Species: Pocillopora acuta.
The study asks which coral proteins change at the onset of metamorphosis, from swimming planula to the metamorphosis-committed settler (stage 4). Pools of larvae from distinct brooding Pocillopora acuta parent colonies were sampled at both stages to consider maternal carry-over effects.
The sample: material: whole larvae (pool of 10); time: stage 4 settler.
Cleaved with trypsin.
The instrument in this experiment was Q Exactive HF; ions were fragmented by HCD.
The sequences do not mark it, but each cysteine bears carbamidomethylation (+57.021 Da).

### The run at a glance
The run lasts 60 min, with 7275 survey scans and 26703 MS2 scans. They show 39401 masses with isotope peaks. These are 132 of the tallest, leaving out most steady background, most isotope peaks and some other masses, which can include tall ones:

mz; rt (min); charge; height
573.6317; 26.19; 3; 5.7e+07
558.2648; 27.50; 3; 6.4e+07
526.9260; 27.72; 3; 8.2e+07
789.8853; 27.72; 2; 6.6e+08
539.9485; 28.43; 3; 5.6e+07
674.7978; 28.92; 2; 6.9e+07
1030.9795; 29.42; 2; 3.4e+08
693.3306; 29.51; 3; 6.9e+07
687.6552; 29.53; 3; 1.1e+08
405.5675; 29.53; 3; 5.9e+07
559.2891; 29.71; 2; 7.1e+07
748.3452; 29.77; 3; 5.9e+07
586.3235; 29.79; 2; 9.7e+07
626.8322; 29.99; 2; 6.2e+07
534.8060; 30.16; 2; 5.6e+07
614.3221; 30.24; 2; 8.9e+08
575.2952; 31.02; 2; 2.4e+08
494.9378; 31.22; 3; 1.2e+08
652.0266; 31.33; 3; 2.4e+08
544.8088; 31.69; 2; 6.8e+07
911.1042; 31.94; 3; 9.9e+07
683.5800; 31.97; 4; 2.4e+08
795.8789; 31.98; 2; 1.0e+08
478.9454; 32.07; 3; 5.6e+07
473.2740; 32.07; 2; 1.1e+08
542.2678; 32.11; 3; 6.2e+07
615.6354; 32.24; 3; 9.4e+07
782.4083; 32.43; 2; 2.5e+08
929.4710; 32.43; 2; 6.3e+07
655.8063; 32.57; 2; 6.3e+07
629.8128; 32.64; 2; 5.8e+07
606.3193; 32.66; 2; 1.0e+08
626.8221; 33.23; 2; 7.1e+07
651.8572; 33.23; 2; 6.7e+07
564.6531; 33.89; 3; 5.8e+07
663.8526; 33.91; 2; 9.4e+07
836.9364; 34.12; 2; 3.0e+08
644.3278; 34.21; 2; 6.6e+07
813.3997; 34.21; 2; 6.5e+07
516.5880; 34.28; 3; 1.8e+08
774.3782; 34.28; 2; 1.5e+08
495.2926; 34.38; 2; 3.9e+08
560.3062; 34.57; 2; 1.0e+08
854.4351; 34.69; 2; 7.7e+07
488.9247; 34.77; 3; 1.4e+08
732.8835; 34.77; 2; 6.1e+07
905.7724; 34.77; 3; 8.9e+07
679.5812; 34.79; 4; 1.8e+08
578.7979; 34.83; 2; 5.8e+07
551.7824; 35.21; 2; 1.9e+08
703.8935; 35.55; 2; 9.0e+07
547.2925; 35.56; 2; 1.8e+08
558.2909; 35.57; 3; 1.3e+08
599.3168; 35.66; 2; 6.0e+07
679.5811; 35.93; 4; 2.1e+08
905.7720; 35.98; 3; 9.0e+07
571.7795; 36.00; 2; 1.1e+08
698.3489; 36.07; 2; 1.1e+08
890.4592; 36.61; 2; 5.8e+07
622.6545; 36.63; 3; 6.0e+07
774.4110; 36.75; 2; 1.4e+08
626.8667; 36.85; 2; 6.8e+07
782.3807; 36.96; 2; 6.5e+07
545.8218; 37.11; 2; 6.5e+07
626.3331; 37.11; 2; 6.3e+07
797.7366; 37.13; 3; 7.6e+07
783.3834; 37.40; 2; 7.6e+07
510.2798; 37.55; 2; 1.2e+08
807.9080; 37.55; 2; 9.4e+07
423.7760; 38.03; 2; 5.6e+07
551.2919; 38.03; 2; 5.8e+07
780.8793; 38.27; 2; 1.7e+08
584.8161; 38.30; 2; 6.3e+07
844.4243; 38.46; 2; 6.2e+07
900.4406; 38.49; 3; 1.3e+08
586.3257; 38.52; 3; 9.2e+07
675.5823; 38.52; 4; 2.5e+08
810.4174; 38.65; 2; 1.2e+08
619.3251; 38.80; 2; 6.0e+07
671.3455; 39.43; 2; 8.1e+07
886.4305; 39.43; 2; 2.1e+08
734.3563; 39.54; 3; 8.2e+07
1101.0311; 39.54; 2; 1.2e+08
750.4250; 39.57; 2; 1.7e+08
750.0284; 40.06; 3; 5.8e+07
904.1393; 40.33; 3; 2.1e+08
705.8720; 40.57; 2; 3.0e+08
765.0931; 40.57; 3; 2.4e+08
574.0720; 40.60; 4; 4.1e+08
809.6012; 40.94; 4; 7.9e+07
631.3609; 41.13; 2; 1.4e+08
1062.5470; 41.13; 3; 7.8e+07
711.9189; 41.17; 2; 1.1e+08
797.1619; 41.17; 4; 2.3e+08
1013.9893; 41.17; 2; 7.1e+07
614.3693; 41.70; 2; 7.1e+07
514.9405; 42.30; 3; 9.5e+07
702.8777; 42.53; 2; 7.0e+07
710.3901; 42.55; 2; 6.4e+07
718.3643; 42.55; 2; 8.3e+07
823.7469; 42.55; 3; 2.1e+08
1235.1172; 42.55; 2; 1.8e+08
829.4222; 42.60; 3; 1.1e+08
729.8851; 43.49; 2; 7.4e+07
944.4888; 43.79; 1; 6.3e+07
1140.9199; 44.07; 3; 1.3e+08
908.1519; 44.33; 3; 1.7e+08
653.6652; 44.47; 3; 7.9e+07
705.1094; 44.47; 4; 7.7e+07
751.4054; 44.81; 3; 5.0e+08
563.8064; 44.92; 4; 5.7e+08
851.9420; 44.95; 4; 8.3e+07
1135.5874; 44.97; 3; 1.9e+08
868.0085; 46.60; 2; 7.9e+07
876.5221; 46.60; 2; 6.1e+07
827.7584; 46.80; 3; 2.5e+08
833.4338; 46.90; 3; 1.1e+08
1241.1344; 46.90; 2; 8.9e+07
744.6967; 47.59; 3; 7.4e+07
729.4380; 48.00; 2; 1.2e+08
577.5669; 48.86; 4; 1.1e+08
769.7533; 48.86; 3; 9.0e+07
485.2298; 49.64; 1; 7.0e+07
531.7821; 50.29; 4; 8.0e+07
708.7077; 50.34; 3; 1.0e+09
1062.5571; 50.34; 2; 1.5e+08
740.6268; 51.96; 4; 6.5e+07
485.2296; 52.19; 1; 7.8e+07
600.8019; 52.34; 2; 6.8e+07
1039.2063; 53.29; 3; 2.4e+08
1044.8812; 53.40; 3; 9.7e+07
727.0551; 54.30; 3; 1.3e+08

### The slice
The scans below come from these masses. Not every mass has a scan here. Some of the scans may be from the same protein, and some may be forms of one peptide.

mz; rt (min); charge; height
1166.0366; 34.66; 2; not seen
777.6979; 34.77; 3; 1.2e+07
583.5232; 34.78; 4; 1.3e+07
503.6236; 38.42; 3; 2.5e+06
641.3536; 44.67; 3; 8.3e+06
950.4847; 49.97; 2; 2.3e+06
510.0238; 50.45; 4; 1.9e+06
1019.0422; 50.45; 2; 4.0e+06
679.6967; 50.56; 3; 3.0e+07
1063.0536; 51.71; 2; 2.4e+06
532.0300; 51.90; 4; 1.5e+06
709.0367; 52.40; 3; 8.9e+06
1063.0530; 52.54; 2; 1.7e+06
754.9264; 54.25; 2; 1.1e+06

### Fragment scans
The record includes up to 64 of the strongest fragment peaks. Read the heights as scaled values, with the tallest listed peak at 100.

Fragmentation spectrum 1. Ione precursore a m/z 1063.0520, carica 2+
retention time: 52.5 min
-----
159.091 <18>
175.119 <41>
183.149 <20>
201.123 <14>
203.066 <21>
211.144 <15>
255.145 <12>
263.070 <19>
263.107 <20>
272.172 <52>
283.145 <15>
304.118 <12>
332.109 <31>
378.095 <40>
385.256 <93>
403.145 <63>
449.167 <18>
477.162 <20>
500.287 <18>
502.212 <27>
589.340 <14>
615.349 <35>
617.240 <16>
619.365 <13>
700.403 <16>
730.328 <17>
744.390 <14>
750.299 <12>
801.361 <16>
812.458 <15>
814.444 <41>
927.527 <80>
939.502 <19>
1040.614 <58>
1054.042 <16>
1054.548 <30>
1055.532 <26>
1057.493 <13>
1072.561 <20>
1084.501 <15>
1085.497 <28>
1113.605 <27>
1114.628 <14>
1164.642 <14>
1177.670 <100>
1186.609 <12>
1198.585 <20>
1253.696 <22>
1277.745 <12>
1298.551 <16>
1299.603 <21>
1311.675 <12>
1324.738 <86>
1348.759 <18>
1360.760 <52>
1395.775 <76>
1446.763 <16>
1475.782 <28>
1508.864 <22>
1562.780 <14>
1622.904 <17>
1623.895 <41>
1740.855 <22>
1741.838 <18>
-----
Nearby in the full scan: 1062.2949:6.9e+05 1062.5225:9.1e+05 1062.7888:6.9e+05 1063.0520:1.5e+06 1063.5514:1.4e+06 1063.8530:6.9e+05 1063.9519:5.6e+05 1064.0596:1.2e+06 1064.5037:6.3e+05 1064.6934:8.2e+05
Peak assignments: 1177.670 -> y10; 385.256 -> y3; 1324.738 -> y11; 927.527 -> y8; 1395.775 -> y12; 403.145 -> b4; 1040.614 -> y9; 272.172 -> y2; 175.119 -> y1; 814.444 -> y7; 1623.895 -> y14; 332.109 -> b3; 1054.548 -> precursor-NH3++; 1085.497 -> b10; 502.212 -> b5; 1508.864 -> y13; 1740.855 -> b16; 203.066 -> b2; 1198.585 -> b11; 183.149 -> int(IP-CO); 500.287 -> y4; 730.328 -> b7; 617.240 -> b6; 801.361 -> b8; 1054.042 -> precursor-H2O++; 700.403 -> y6; 211.144 -> int(IP); 812.458 -> y14++; 589.340 -> y10++; 201.123 -> int(TV); 1057.493 -> a10; 304.118 -> a3; 255.145 -> y2-NH3; 1311.675 -> b12
Proposed peptide: SDEAVN(deam)LAFHILNTVDIPR
Match confidence: very high
Protein: Choloylglycine hydrolase/NAAA C-terminal domain-containing protein (PMEA_00025238, A0AAU9XLW7, Pocillopora meandrina)

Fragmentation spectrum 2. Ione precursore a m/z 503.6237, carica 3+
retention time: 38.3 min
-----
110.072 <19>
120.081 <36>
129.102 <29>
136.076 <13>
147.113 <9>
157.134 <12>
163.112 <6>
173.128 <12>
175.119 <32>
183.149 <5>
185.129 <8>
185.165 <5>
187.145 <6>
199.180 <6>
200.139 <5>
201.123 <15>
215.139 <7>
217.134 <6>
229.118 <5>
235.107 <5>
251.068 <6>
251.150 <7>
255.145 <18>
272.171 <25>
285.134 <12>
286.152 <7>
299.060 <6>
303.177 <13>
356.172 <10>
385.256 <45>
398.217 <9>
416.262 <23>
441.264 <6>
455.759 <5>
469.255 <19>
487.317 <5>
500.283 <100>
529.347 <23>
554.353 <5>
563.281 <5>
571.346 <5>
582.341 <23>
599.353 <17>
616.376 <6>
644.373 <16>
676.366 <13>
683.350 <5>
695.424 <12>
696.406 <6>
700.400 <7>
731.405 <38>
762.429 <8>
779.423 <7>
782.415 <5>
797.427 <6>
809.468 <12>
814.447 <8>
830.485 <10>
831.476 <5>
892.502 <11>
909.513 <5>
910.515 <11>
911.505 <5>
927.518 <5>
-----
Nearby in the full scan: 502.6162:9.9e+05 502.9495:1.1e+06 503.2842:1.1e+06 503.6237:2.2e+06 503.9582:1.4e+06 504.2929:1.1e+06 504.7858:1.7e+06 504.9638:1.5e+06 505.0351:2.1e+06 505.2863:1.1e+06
Against scan 1, this peptide measures about 616.24 Da lighter. Recurring here: scan 1's y1, y2, y3, y4, y6, y7 and y8. Moved by the same mass: that scan's b10 to 469.255 (b4 here), b11 to 582.341 (b5 here), b12 to 695.424 (b6 here).
Peak assignments: 500.283 -> y4; 385.256 -> y3; 120.081 -> immonium F; 175.119 -> y1; 272.171 -> y2; 582.341 -> b5; 110.072 -> immonium H; 469.255 -> b4; 255.145 -> y2-NH3; 599.353 -> y5; 201.123 -> int(TV); 157.134 -> a2; 695.424 -> b6; 809.468 -> b7; 173.128 -> int(TV-CO); 285.134 -> int(FH); 910.515 -> b8; 892.502 -> b8-H2O; 356.172 -> int(AFH); 398.217 -> int(FHI); 814.447 -> y7; 185.129 -> b2; 251.150 -> int(HI); 700.400 -> y6; 441.264 -> a4; 909.513 -> y8-H2O; 229.118 -> int(DI); 927.518 -> y8; 455.759 -> b8++
Proposed peptide: LAFHILNTVDIPR
Match confidence: very high
Protein: Choloylglycine hydrolase/NAAA C-terminal domain-containing protein (PMEA_00025238, A0AAU9XLW7, Pocillopora meandrina)

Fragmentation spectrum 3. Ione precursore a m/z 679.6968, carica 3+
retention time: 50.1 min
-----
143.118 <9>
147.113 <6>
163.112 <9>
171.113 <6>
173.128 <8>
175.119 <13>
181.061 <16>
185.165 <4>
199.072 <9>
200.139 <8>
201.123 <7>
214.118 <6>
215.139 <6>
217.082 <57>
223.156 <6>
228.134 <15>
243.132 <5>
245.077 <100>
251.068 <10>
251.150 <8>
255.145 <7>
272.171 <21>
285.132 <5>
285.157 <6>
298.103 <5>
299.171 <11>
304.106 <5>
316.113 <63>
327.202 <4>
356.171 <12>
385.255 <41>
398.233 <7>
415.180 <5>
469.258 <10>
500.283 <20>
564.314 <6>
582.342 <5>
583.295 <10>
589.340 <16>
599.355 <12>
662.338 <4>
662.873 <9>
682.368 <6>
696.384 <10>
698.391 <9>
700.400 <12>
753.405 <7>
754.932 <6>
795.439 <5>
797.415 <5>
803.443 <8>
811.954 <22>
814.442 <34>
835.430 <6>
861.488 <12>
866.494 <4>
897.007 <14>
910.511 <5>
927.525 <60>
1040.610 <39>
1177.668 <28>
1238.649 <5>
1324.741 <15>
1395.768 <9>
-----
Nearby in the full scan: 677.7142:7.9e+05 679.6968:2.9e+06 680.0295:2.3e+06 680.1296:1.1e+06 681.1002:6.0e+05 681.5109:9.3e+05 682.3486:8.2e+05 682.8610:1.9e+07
Compared with scan 2, this peptide measures about 528.22 Da heavier. Shared peaks include that scan's y1, y2, y3, y4, y5, y6, y7 and y8.
Peak assignments: 245.077 -> b2; 316.113 -> b3; 927.525 -> y8; 217.082 -> a2; 385.255 -> y3; 1040.610 -> y9; 814.442 -> y7; 1177.668 -> y10; 811.954 -> y14++; 272.171 -> y2; 500.283 -> y4; 589.340 -> y10++; 1324.741 -> y11; 228.134 -> int(NL); 897.007 -> y16++; 175.119 -> y1; 861.488 -> y15++; 700.400 -> y6; 356.171 -> int(AFH); 599.355 -> y5; 299.171 -> int(NLA); 469.258 -> int(LAFH); 662.873 -> y11++; 698.391 -> y12++; 1395.768 -> y12; 143.118 -> int(AV-CO); 173.128 -> int(TV-CO); 200.139 -> int(NL-CO); 803.443 -> y14-NH3++; 251.150 -> int(HI); 201.123 -> int(TV); 255.145 -> y2-NH3; 214.118 -> int(VN); 754.932 -> y13++; 223.156 -> int(HI-CO); 285.157 -> int(AVN); 171.113 -> int(AV); 415.180 -> b4; 285.132 -> int(FH); 298.103 -> b3-H2O; 797.415 -> y7-NH3; 327.202 -> int(VNL)
Proposed peptide: DEAVNLAFHILNTVDIPR
Match confidence: very high
Protein: Choloylglycine hydrolase/NAAA C-terminal domain-containing protein (PMEA_00025238, A0AAU9XLW7, Pocillopora meandrina)

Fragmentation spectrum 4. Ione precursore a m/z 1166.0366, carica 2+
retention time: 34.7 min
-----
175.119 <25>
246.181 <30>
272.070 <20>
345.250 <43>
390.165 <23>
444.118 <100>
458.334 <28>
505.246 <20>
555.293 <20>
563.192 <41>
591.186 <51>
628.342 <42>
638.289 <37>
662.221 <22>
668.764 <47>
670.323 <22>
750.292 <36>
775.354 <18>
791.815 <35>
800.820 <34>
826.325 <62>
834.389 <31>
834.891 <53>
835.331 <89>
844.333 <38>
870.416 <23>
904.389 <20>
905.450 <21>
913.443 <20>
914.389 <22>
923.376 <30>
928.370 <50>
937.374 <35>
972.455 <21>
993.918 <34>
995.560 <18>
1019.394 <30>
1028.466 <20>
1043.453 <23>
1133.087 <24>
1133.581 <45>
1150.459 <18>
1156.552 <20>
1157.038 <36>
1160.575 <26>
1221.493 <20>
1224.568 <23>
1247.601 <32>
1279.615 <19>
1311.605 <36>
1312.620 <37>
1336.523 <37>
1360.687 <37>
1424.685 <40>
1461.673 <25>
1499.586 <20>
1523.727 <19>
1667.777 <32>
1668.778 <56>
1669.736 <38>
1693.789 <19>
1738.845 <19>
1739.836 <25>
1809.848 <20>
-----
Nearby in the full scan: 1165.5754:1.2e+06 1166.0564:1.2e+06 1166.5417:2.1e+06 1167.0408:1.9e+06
Peak assignments: 835.331 -> b16-H2O++; 928.370 -> b17-H2O++; 668.764 -> b13++; 345.250 -> y3; 844.333 -> b16++; 638.289 -> b7; 1336.523 -> b13; 750.292 -> b14++; 1157.038 -> precursor-H2O++; 791.815 -> b15-H2O++; 937.374 -> b17++; 800.820 -> b15++; 993.918 -> b18++; 246.181 -> y2; 458.334 -> y4; 1043.453 -> b19++; 505.246 -> b6-H2O; 1499.586 -> b14; 1221.493 -> b12; 904.389 -> b9; 1693.789 -> y14; 775.354 -> b8; 995.560 -> y8; 1150.459 -> b11
Proposed peptide: GVAASHDHEDMADYTSWIVVK
Match confidence: very high
Protein: Choloylglycine hydrolase/NAAA C-terminal domain-containing protein (PMEA_00025238, A0AAU9XLW7, Pocillopora meandrina)
Probable co-eluting peptide: KDLYANTVLSGGSTM(ox)FPGIADR/2 at m/z 1165.08, with 175.119 -> y1; 628.342 -> y6; 1224.568 -> y12; 1311.605 -> y13; 1424.685 -> y14; 1738.845 -> y17

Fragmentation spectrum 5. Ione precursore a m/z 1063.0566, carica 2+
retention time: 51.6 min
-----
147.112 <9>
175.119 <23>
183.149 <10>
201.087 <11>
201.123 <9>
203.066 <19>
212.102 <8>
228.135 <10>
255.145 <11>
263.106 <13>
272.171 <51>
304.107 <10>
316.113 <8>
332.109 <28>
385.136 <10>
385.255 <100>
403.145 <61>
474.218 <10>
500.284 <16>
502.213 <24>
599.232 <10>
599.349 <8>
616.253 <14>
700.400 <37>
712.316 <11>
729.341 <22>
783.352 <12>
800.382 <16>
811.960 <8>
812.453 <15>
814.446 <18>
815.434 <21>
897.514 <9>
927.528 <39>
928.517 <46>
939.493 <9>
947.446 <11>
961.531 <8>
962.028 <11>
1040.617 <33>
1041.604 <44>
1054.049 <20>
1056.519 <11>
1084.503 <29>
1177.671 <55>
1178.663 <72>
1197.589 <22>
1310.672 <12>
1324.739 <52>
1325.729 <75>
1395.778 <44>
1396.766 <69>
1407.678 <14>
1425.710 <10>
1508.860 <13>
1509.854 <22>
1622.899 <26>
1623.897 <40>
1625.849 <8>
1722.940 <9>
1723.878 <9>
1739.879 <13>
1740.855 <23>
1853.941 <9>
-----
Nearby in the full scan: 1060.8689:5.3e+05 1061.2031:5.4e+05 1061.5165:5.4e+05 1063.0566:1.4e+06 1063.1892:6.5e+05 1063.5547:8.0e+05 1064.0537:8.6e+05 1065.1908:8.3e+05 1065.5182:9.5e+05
The same precursor as scan 1. A modification may sit on another residue here, which would move the fragments between the two sites. Recurring here: scan 1's b16, y1, y2, y3, y4, y6, y14 and y14++.
Peak assignments: 385.255 -> y3; 1325.729 -> y11; 1178.663 -> y10; 1396.766 -> y12; 403.145 -> b4; 272.171 -> y2; 928.517 -> y8; 1041.604 -> y9; 1623.897 -> y14; 700.400 -> y6; 1084.503 -> b10; 332.109 -> b3; 502.213 -> b5; 1740.855 -> b16; 175.119 -> y1; 729.341 -> b7; 1197.589 -> b11; 1509.854 -> y13; 815.434 -> y7; 1054.049 -> precursor-H2O++; 203.066 -> b2; 800.382 -> b8; 500.284 -> y4; 812.453 -> y14++; 1407.678 -> b13-H2O; 616.253 -> b6; 1310.672 -> b12; 783.352 -> b8-NH3; 1056.519 -> a10; 255.145 -> y2-NH3; 712.316 -> b7-NH3; 201.087 -> int(EA); 947.446 -> b9; 962.028 -> y17++; 474.218 -> a5; 385.136 -> b4-H2O; 599.232 -> b6-NH3; 1425.710 -> b13; 228.135 -> int(NL); 1853.941 -> b17; 897.514 -> y16++; 1722.940 -> y15; 201.123 -> int(TV); 1625.849 -> b15; 599.349 -> y5; 316.113 -> int(DEA)
Proposed peptide: SDEAVNLAFHILN(deam)TVDIPR
Match confidence: high
Other possibilities: SDEAVNLAFHILNTVDIPR picked at isotope +1, very low
Either deamidation, or the instrument picked a heavier isotope.
Protein: Choloylglycine hydrolase/NAAA C-terminal domain-containing protein (PMEA_00025238, A0AAU9XLW7, Pocillopora meandrina)

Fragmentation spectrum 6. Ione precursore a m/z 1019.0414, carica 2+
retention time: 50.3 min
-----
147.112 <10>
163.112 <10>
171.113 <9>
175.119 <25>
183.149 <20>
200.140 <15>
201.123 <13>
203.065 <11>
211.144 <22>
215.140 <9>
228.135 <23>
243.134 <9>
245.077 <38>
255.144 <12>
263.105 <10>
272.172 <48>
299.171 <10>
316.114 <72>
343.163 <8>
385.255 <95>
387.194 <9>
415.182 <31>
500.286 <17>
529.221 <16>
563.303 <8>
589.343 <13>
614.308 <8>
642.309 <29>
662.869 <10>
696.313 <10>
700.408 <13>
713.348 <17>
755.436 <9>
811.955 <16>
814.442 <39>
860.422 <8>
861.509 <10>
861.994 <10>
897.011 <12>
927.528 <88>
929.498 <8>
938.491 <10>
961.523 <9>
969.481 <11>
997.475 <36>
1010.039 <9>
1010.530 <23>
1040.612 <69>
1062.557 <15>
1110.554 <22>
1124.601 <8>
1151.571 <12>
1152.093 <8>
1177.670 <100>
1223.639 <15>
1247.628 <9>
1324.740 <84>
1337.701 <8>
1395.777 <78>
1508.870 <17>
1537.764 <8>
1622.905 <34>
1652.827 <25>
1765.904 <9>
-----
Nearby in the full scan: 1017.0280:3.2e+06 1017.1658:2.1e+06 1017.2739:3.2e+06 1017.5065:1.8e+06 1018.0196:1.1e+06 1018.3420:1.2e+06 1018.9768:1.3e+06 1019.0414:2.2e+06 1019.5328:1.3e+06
Same neutral mass as scan 3, at another charge and at about the same time. Recurring here: that scan's y9, y10, y10++, y11, y11++, y12, y14++ and y16++.
Peak assignments: 1177.670 -> y10; 385.255 -> y3; 927.528 -> y8; 1324.740 -> y11; 1395.777 -> y12; 316.114 -> b3; 1040.612 -> y9; 272.172 -> y2; 814.442 -> y7; 245.077 -> b2; 997.475 -> b9; 1622.905 -> y14; 415.182 -> b4; 642.309 -> b6; 1652.827 -> b15; 175.119 -> y1; 228.135 -> int(NL); 1010.530 -> precursor-NH3++; 211.144 -> int(IP); 1110.554 -> b10; 183.149 -> int(IP-CO); 713.348 -> b7; 500.286 -> y4; 1508.870 -> y13; 529.221 -> b5; 811.955 -> y14++; 1223.639 -> b11; 200.140 -> int(NL-CO); 589.343 -> y10++; 700.408 -> y6; 201.123 -> int(TV); 255.144 -> y2-NH3; 897.011 -> y16++; 969.481 -> a9; 696.313 -> b7-NH3; 299.171 -> int(NLA); 662.869 -> y11++; 171.113 -> int(AV); 1765.904 -> b16; 1010.039 -> precursor-H2O++; 961.523 -> y17++; 860.422 -> b8; 1337.701 -> b12
Proposed peptide: DEAVNLAFHILNTVDIPR
Match confidence: very high
Protein: Choloylglycine hydrolase/NAAA C-terminal domain-containing protein (PMEA_00025238, A0AAU9XLW7, Pocillopora meandrina)

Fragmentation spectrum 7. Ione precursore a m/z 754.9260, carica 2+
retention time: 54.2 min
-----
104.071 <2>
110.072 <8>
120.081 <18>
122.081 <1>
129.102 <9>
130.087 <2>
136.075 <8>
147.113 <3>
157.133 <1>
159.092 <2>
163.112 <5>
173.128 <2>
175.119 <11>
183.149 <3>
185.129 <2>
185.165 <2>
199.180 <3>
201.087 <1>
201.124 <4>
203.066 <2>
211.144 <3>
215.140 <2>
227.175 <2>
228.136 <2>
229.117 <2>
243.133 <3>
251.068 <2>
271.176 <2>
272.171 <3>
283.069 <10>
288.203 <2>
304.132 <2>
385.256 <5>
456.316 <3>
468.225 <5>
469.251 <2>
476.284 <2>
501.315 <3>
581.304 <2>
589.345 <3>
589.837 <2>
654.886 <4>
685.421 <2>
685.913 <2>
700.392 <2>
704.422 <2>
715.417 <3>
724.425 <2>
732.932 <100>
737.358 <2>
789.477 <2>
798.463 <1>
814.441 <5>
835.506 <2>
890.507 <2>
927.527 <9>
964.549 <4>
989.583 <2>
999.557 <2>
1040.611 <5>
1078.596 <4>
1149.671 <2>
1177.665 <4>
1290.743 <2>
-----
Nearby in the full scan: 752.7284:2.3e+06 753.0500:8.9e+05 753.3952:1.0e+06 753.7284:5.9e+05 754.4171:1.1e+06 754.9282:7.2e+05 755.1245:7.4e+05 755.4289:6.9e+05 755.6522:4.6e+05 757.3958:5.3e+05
Same neutral mass as scan 2, in a different charge state, but 16 min later. Shared peaks include that scan's b2, b4, y1, y2, y3, y6, y7 and y8.
Peak assignments: 120.081 -> immonium F; 175.119 -> y1; 927.527 -> y8; 110.072 -> immonium H; 1040.611 -> y9; 814.441 -> y7; 385.256 -> y3; 1177.665 -> y10; 272.171 -> y2; 185.129 -> b2; 469.251 -> b4; 700.392 -> y6; 157.133 -> a2
Proposed peptide: LAFHILNTVDIPR
Match confidence: high
Protein: Choloylglycine hydrolase/NAAA C-terminal domain-containing protein (PMEA_00025238, A0AAU9XLW7, Pocillopora meandrina)

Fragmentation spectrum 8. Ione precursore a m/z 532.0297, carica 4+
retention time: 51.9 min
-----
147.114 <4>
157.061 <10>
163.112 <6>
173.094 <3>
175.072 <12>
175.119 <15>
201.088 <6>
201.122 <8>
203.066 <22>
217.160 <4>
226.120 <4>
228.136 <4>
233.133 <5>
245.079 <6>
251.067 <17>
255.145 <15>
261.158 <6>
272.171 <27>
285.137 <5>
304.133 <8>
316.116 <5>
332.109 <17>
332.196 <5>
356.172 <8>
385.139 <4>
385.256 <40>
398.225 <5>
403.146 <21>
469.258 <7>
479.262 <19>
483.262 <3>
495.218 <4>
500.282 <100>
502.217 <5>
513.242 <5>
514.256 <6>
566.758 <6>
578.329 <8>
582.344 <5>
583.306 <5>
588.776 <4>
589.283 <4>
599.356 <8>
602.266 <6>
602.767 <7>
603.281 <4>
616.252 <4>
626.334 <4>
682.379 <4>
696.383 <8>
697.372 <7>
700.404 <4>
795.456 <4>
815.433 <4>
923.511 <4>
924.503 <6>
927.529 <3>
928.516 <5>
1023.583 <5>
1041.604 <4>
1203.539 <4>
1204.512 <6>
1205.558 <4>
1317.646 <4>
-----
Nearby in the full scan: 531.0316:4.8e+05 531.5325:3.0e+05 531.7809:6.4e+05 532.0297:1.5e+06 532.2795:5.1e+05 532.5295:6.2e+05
Same neutral mass as scan 1, at another charge. A modification may sit on another residue here, which would move the fragments between the two sites. Shared peaks include scan 1's b3, b4, b5, y1, y2, y3, y4 and y6.
Peak assignments: 500.282 -> y4; 385.256 -> y3; 272.171 -> y2; 203.066 -> b2; 403.146 -> b4; 479.262 -> int(HILN(deam)); 332.109 -> b3; 175.119 -> y1; 255.145 -> y2-NH3; 175.072 -> a2; 356.172 -> int(AFH); 599.356 -> y5; 201.122 -> int(TV); 469.258 -> int(LAFH); 201.088 -> int(EA); 245.079 -> int(DE); 928.516 -> y8; 502.217 -> b5; 332.196 -> int(LAF); 285.137 -> int(FH); 316.116 -> int(DEA); 1023.583 -> y9-H2O; 385.139 -> b4-H2O; 228.136 -> int(NL); 700.404 -> y6; 1041.604 -> y9; 815.433 -> y7; 616.252 -> b6; 682.379 -> y6-H2O; 483.262 -> y4-NH3; 173.094 -> int(EA-CO)
Proposed peptide: SDEAVNLAFHILN(deam)TVDIPR
Match confidence: high
Other possibilities: SDEAVNLAFHILNTVDIPR picked at isotope +1, very low
Either deamidation, or the instrument picked a heavier isotope.
Protein: Choloylglycine hydrolase/NAAA C-terminal domain-containing protein (PMEA_00025238, A0AAU9XLW7, Pocillopora meandrina)

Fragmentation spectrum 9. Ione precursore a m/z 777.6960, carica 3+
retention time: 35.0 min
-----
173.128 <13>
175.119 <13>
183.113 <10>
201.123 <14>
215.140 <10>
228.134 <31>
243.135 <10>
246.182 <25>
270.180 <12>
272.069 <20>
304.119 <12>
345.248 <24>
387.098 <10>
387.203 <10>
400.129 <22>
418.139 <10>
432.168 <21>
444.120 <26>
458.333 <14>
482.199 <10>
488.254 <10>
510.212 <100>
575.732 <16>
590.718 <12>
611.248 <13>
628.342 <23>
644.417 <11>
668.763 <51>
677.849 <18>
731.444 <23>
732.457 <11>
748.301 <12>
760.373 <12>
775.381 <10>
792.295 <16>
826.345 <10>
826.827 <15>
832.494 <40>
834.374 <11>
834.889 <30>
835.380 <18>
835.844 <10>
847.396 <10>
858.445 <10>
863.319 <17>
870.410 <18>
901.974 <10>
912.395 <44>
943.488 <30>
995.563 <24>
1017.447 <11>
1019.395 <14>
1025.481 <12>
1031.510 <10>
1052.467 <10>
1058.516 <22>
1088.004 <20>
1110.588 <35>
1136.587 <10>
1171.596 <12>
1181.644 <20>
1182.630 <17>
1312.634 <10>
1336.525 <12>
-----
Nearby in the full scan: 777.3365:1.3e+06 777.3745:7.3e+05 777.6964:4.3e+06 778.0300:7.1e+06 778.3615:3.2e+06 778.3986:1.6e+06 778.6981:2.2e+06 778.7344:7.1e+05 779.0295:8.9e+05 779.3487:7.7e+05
The same neutral mass as scan 4, in a different charge state and at about the same time. Recurring here: scan 4's b13, b13++, y2, y3, y4 and y8.
Peak assignments: 510.212 -> b10++; 668.763 -> b13++; 832.494 -> y7; 1110.588 -> y9; 228.134 -> b3; 246.182 -> y2; 995.563 -> y8; 345.248 -> y3; 731.444 -> y6; 1088.004 -> y19++; 575.732 -> b11++; 458.333 -> y4; 173.128 -> y3++; 611.248 -> b12++; 1336.525 -> b13; 644.417 -> y5; 1052.467 -> y18++; 387.203 -> int(SWI); 847.396 -> y14++; 488.254 -> int(TSWI)
Proposed peptide: GVAASHDHEDMADYTSWIVVK
Match confidence: very high
Protein: Choloylglycine hydrolase/NAAA C-terminal domain-containing protein (PMEA_00025238, A0AAU9XLW7, Pocillopora meandrina)

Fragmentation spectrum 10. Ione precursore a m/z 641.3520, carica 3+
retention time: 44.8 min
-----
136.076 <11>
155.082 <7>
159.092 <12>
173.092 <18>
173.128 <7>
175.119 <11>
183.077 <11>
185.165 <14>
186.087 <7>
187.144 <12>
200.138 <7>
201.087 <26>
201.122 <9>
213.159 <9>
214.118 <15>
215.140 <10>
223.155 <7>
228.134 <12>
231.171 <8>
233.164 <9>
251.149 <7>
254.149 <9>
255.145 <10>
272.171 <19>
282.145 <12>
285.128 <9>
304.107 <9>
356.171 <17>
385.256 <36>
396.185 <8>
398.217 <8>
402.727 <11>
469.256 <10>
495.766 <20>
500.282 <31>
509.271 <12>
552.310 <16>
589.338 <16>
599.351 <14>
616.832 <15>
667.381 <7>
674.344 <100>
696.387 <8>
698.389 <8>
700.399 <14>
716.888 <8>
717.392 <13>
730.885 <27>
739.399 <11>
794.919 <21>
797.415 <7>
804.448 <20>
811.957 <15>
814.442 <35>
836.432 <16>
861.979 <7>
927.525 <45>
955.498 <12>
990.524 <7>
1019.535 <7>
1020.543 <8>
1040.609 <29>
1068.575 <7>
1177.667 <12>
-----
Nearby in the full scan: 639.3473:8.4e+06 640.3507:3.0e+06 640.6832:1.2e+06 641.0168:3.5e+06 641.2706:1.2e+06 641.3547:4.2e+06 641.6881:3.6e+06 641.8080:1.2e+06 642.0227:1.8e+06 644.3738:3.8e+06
Against scan 6, this peptide measures about 115.03 Da lighter. Shared peaks include that scan's y4, y6, y7, y8, y9, y10, y10++ and y14++.
Peak assignments: 927.525 -> y8; 385.256 -> y3; 814.442 -> y7; 500.282 -> y4; 1040.609 -> y9; 201.087 -> b2; 272.171 -> y2; 173.092 -> a2; 356.171 -> int(AFH); 589.338 -> y10++; 811.957 -> y14++; 214.118 -> int(VN); 700.399 -> y6; 599.351 -> y5; 1177.667 -> y10; 282.145 -> b3-H2O; 228.134 -> int(NL); 509.271 -> b5-H2O; 175.119 -> y1; 183.077 -> b2-H2O; 469.256 -> int(LAFH); 255.145 -> y2-NH3; 201.122 -> int(TV); 698.389 -> y12++; 398.217 -> int(FHI); 396.185 -> b4-H2O; 223.155 -> int(HI-CO); 200.138 -> int(NL-CO); 797.415 -> y7-NH3; 251.149 -> int(HI); 173.128 -> int(TV-CO)
Proposed peptide: EAVNLAFHILNTVDIPR
Match confidence: very high
Protein: Choloylglycine hydrolase/NAAA C-terminal domain-containing protein (PMEA_00025238, A0AAU9XLW7, Pocillopora meandrina)

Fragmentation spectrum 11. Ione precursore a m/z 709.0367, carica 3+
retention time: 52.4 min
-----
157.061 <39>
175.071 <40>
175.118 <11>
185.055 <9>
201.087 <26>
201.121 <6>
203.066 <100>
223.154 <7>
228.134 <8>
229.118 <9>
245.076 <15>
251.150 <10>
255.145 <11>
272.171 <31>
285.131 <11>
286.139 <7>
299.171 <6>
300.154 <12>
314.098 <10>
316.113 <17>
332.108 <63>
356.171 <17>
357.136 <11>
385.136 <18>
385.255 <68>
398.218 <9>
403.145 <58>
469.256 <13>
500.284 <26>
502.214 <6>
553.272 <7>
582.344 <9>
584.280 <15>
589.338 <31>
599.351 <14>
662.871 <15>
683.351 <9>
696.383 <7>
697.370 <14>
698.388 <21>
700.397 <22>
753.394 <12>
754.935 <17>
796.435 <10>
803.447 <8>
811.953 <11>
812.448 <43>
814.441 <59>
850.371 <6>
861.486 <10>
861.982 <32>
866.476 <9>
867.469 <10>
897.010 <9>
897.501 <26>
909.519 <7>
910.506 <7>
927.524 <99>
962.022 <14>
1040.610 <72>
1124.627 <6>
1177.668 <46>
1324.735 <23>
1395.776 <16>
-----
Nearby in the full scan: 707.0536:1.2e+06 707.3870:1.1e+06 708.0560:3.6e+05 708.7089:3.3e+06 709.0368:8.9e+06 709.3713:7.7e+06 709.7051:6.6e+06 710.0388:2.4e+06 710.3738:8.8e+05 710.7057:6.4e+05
Same neutral mass as scan 1, at another charge and at about the same time. Shared peaks include that scan's y7, y8, y9, y10, y10++, y11, y12 and y14++.
Peak assignments: 203.066 -> b2; 927.524 -> y8; 1040.610 -> y9; 385.255 -> y3; 332.108 -> b3; 814.441 -> y7; 403.145 -> b4; 1177.668 -> y10; 812.448 -> y14++; 175.071 -> a2; 861.982 -> y15++; 272.171 -> y2; 589.338 -> y10++; 500.284 -> y4; 897.501 -> y16++; 201.087 -> int(EA); 1324.735 -> y11; 700.397 -> y6; 698.388 -> y12++; 385.136 -> b4-H2O; 754.935 -> y13++; 356.171 -> int(AFH); 316.113 -> int(DEA); 1395.776 -> y12; 245.076 -> int(DE); 662.871 -> y11++; 599.351 -> y5; 962.022 -> y17++; 469.256 -> int(LAFH); 300.154 -> int(EAV); 255.145 -> y2-NH3; 175.118 -> y1; 314.098 -> b3-H2O; 251.150 -> int(HI); 796.435 -> y7-H2O; 398.218 -> int(FHI); 185.055 -> b2-H2O; 229.118 -> int(N(deam)L); 803.447 -> y14-H2O++; 228.134 -> int(LN); 223.154 -> int(HI-CO); 910.506 -> y8-NH3; 286.139 -> int(AVN(deam)); 909.519 -> y8-H2O; 502.214 -> b5
Proposed peptide: SDEAVN(deam)LAFHILNTVDIPR
Match confidence: very high
Protein: Choloylglycine hydrolase/NAAA C-terminal domain-containing protein (PMEA_00025238, A0AAU9XLW7, Pocillopora meandrina)

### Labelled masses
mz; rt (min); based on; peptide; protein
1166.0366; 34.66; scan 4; GVAASHDHEDMADYTSWIVVK; Choloylglycine hydrolase/NAAA C-terminal domain-containing protein (A0AAU9XLW7)
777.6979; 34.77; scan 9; GVAASHDHEDMADYTSWIVVK; Choloylglycine hydrolase/NAAA C-terminal domain-containing protein (A0AAU9XLW7)
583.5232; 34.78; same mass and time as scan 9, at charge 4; GVAASHDHEDMADYTSWIVVK; Choloylglycine hydrolase/NAAA C-terminal domain-containing protein (A0AAU9XLW7)
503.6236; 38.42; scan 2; LAFHILNTVDIPR; Choloylglycine hydrolase/NAAA C-terminal domain-containing protein (A0AAU9XLW7)
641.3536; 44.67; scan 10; EAVNLAFHILNTVDIPR; Choloylglycine hydrolase/NAAA C-terminal domain-containing protein (A0AAU9XLW7)
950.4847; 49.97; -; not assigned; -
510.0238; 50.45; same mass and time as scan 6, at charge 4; DEAVNLAFHILNTVDIPR; Choloylglycine hydrolase/NAAA C-terminal domain-containing protein (A0AAU9XLW7)
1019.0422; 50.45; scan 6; DEAVNLAFHILNTVDIPR; Choloylglycine hydrolase/NAAA C-terminal domain-containing protein (A0AAU9XLW7)
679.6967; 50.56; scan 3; DEAVNLAFHILNTVDIPR; Choloylglycine hydrolase/NAAA C-terminal domain-containing protein (A0AAU9XLW7)
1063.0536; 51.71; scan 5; SDEAVNLAFHILN(deam)TVDIPR; Choloylglycine hydrolase/NAAA C-terminal domain-containing protein (A0AAU9XLW7)
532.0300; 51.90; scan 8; SDEAVNLAFHILN(deam)TVDIPR; Choloylglycine hydrolase/NAAA C-terminal domain-containing protein (A0AAU9XLW7)
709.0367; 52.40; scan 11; SDEAVN(deam)LAFHILNTVDIPR; Choloylglycine hydrolase/NAAA C-terminal domain-containing protein (A0AAU9XLW7)
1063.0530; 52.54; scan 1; SDEAVN(deam)LAFHILNTVDIPR; Choloylglycine hydrolase/NAAA C-terminal domain-containing protein (A0AAU9XLW7)
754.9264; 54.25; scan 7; LAFHILNTVDIPR; Choloylglycine hydrolase/NAAA C-terminal domain-containing protein (A0AAU9XLW7)

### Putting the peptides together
- Scans 1, 2, 3, 4, 5, 6, 7, 8, 9, 10 and 11: 5 peptides of Choloylglycine hydrolase/NAAA C-terminal domain-containing protein (PMEA_00025238, A0AAU9XLW7, Pocillopora meandrina). These scans cover residues 272-311 of its 370 residues.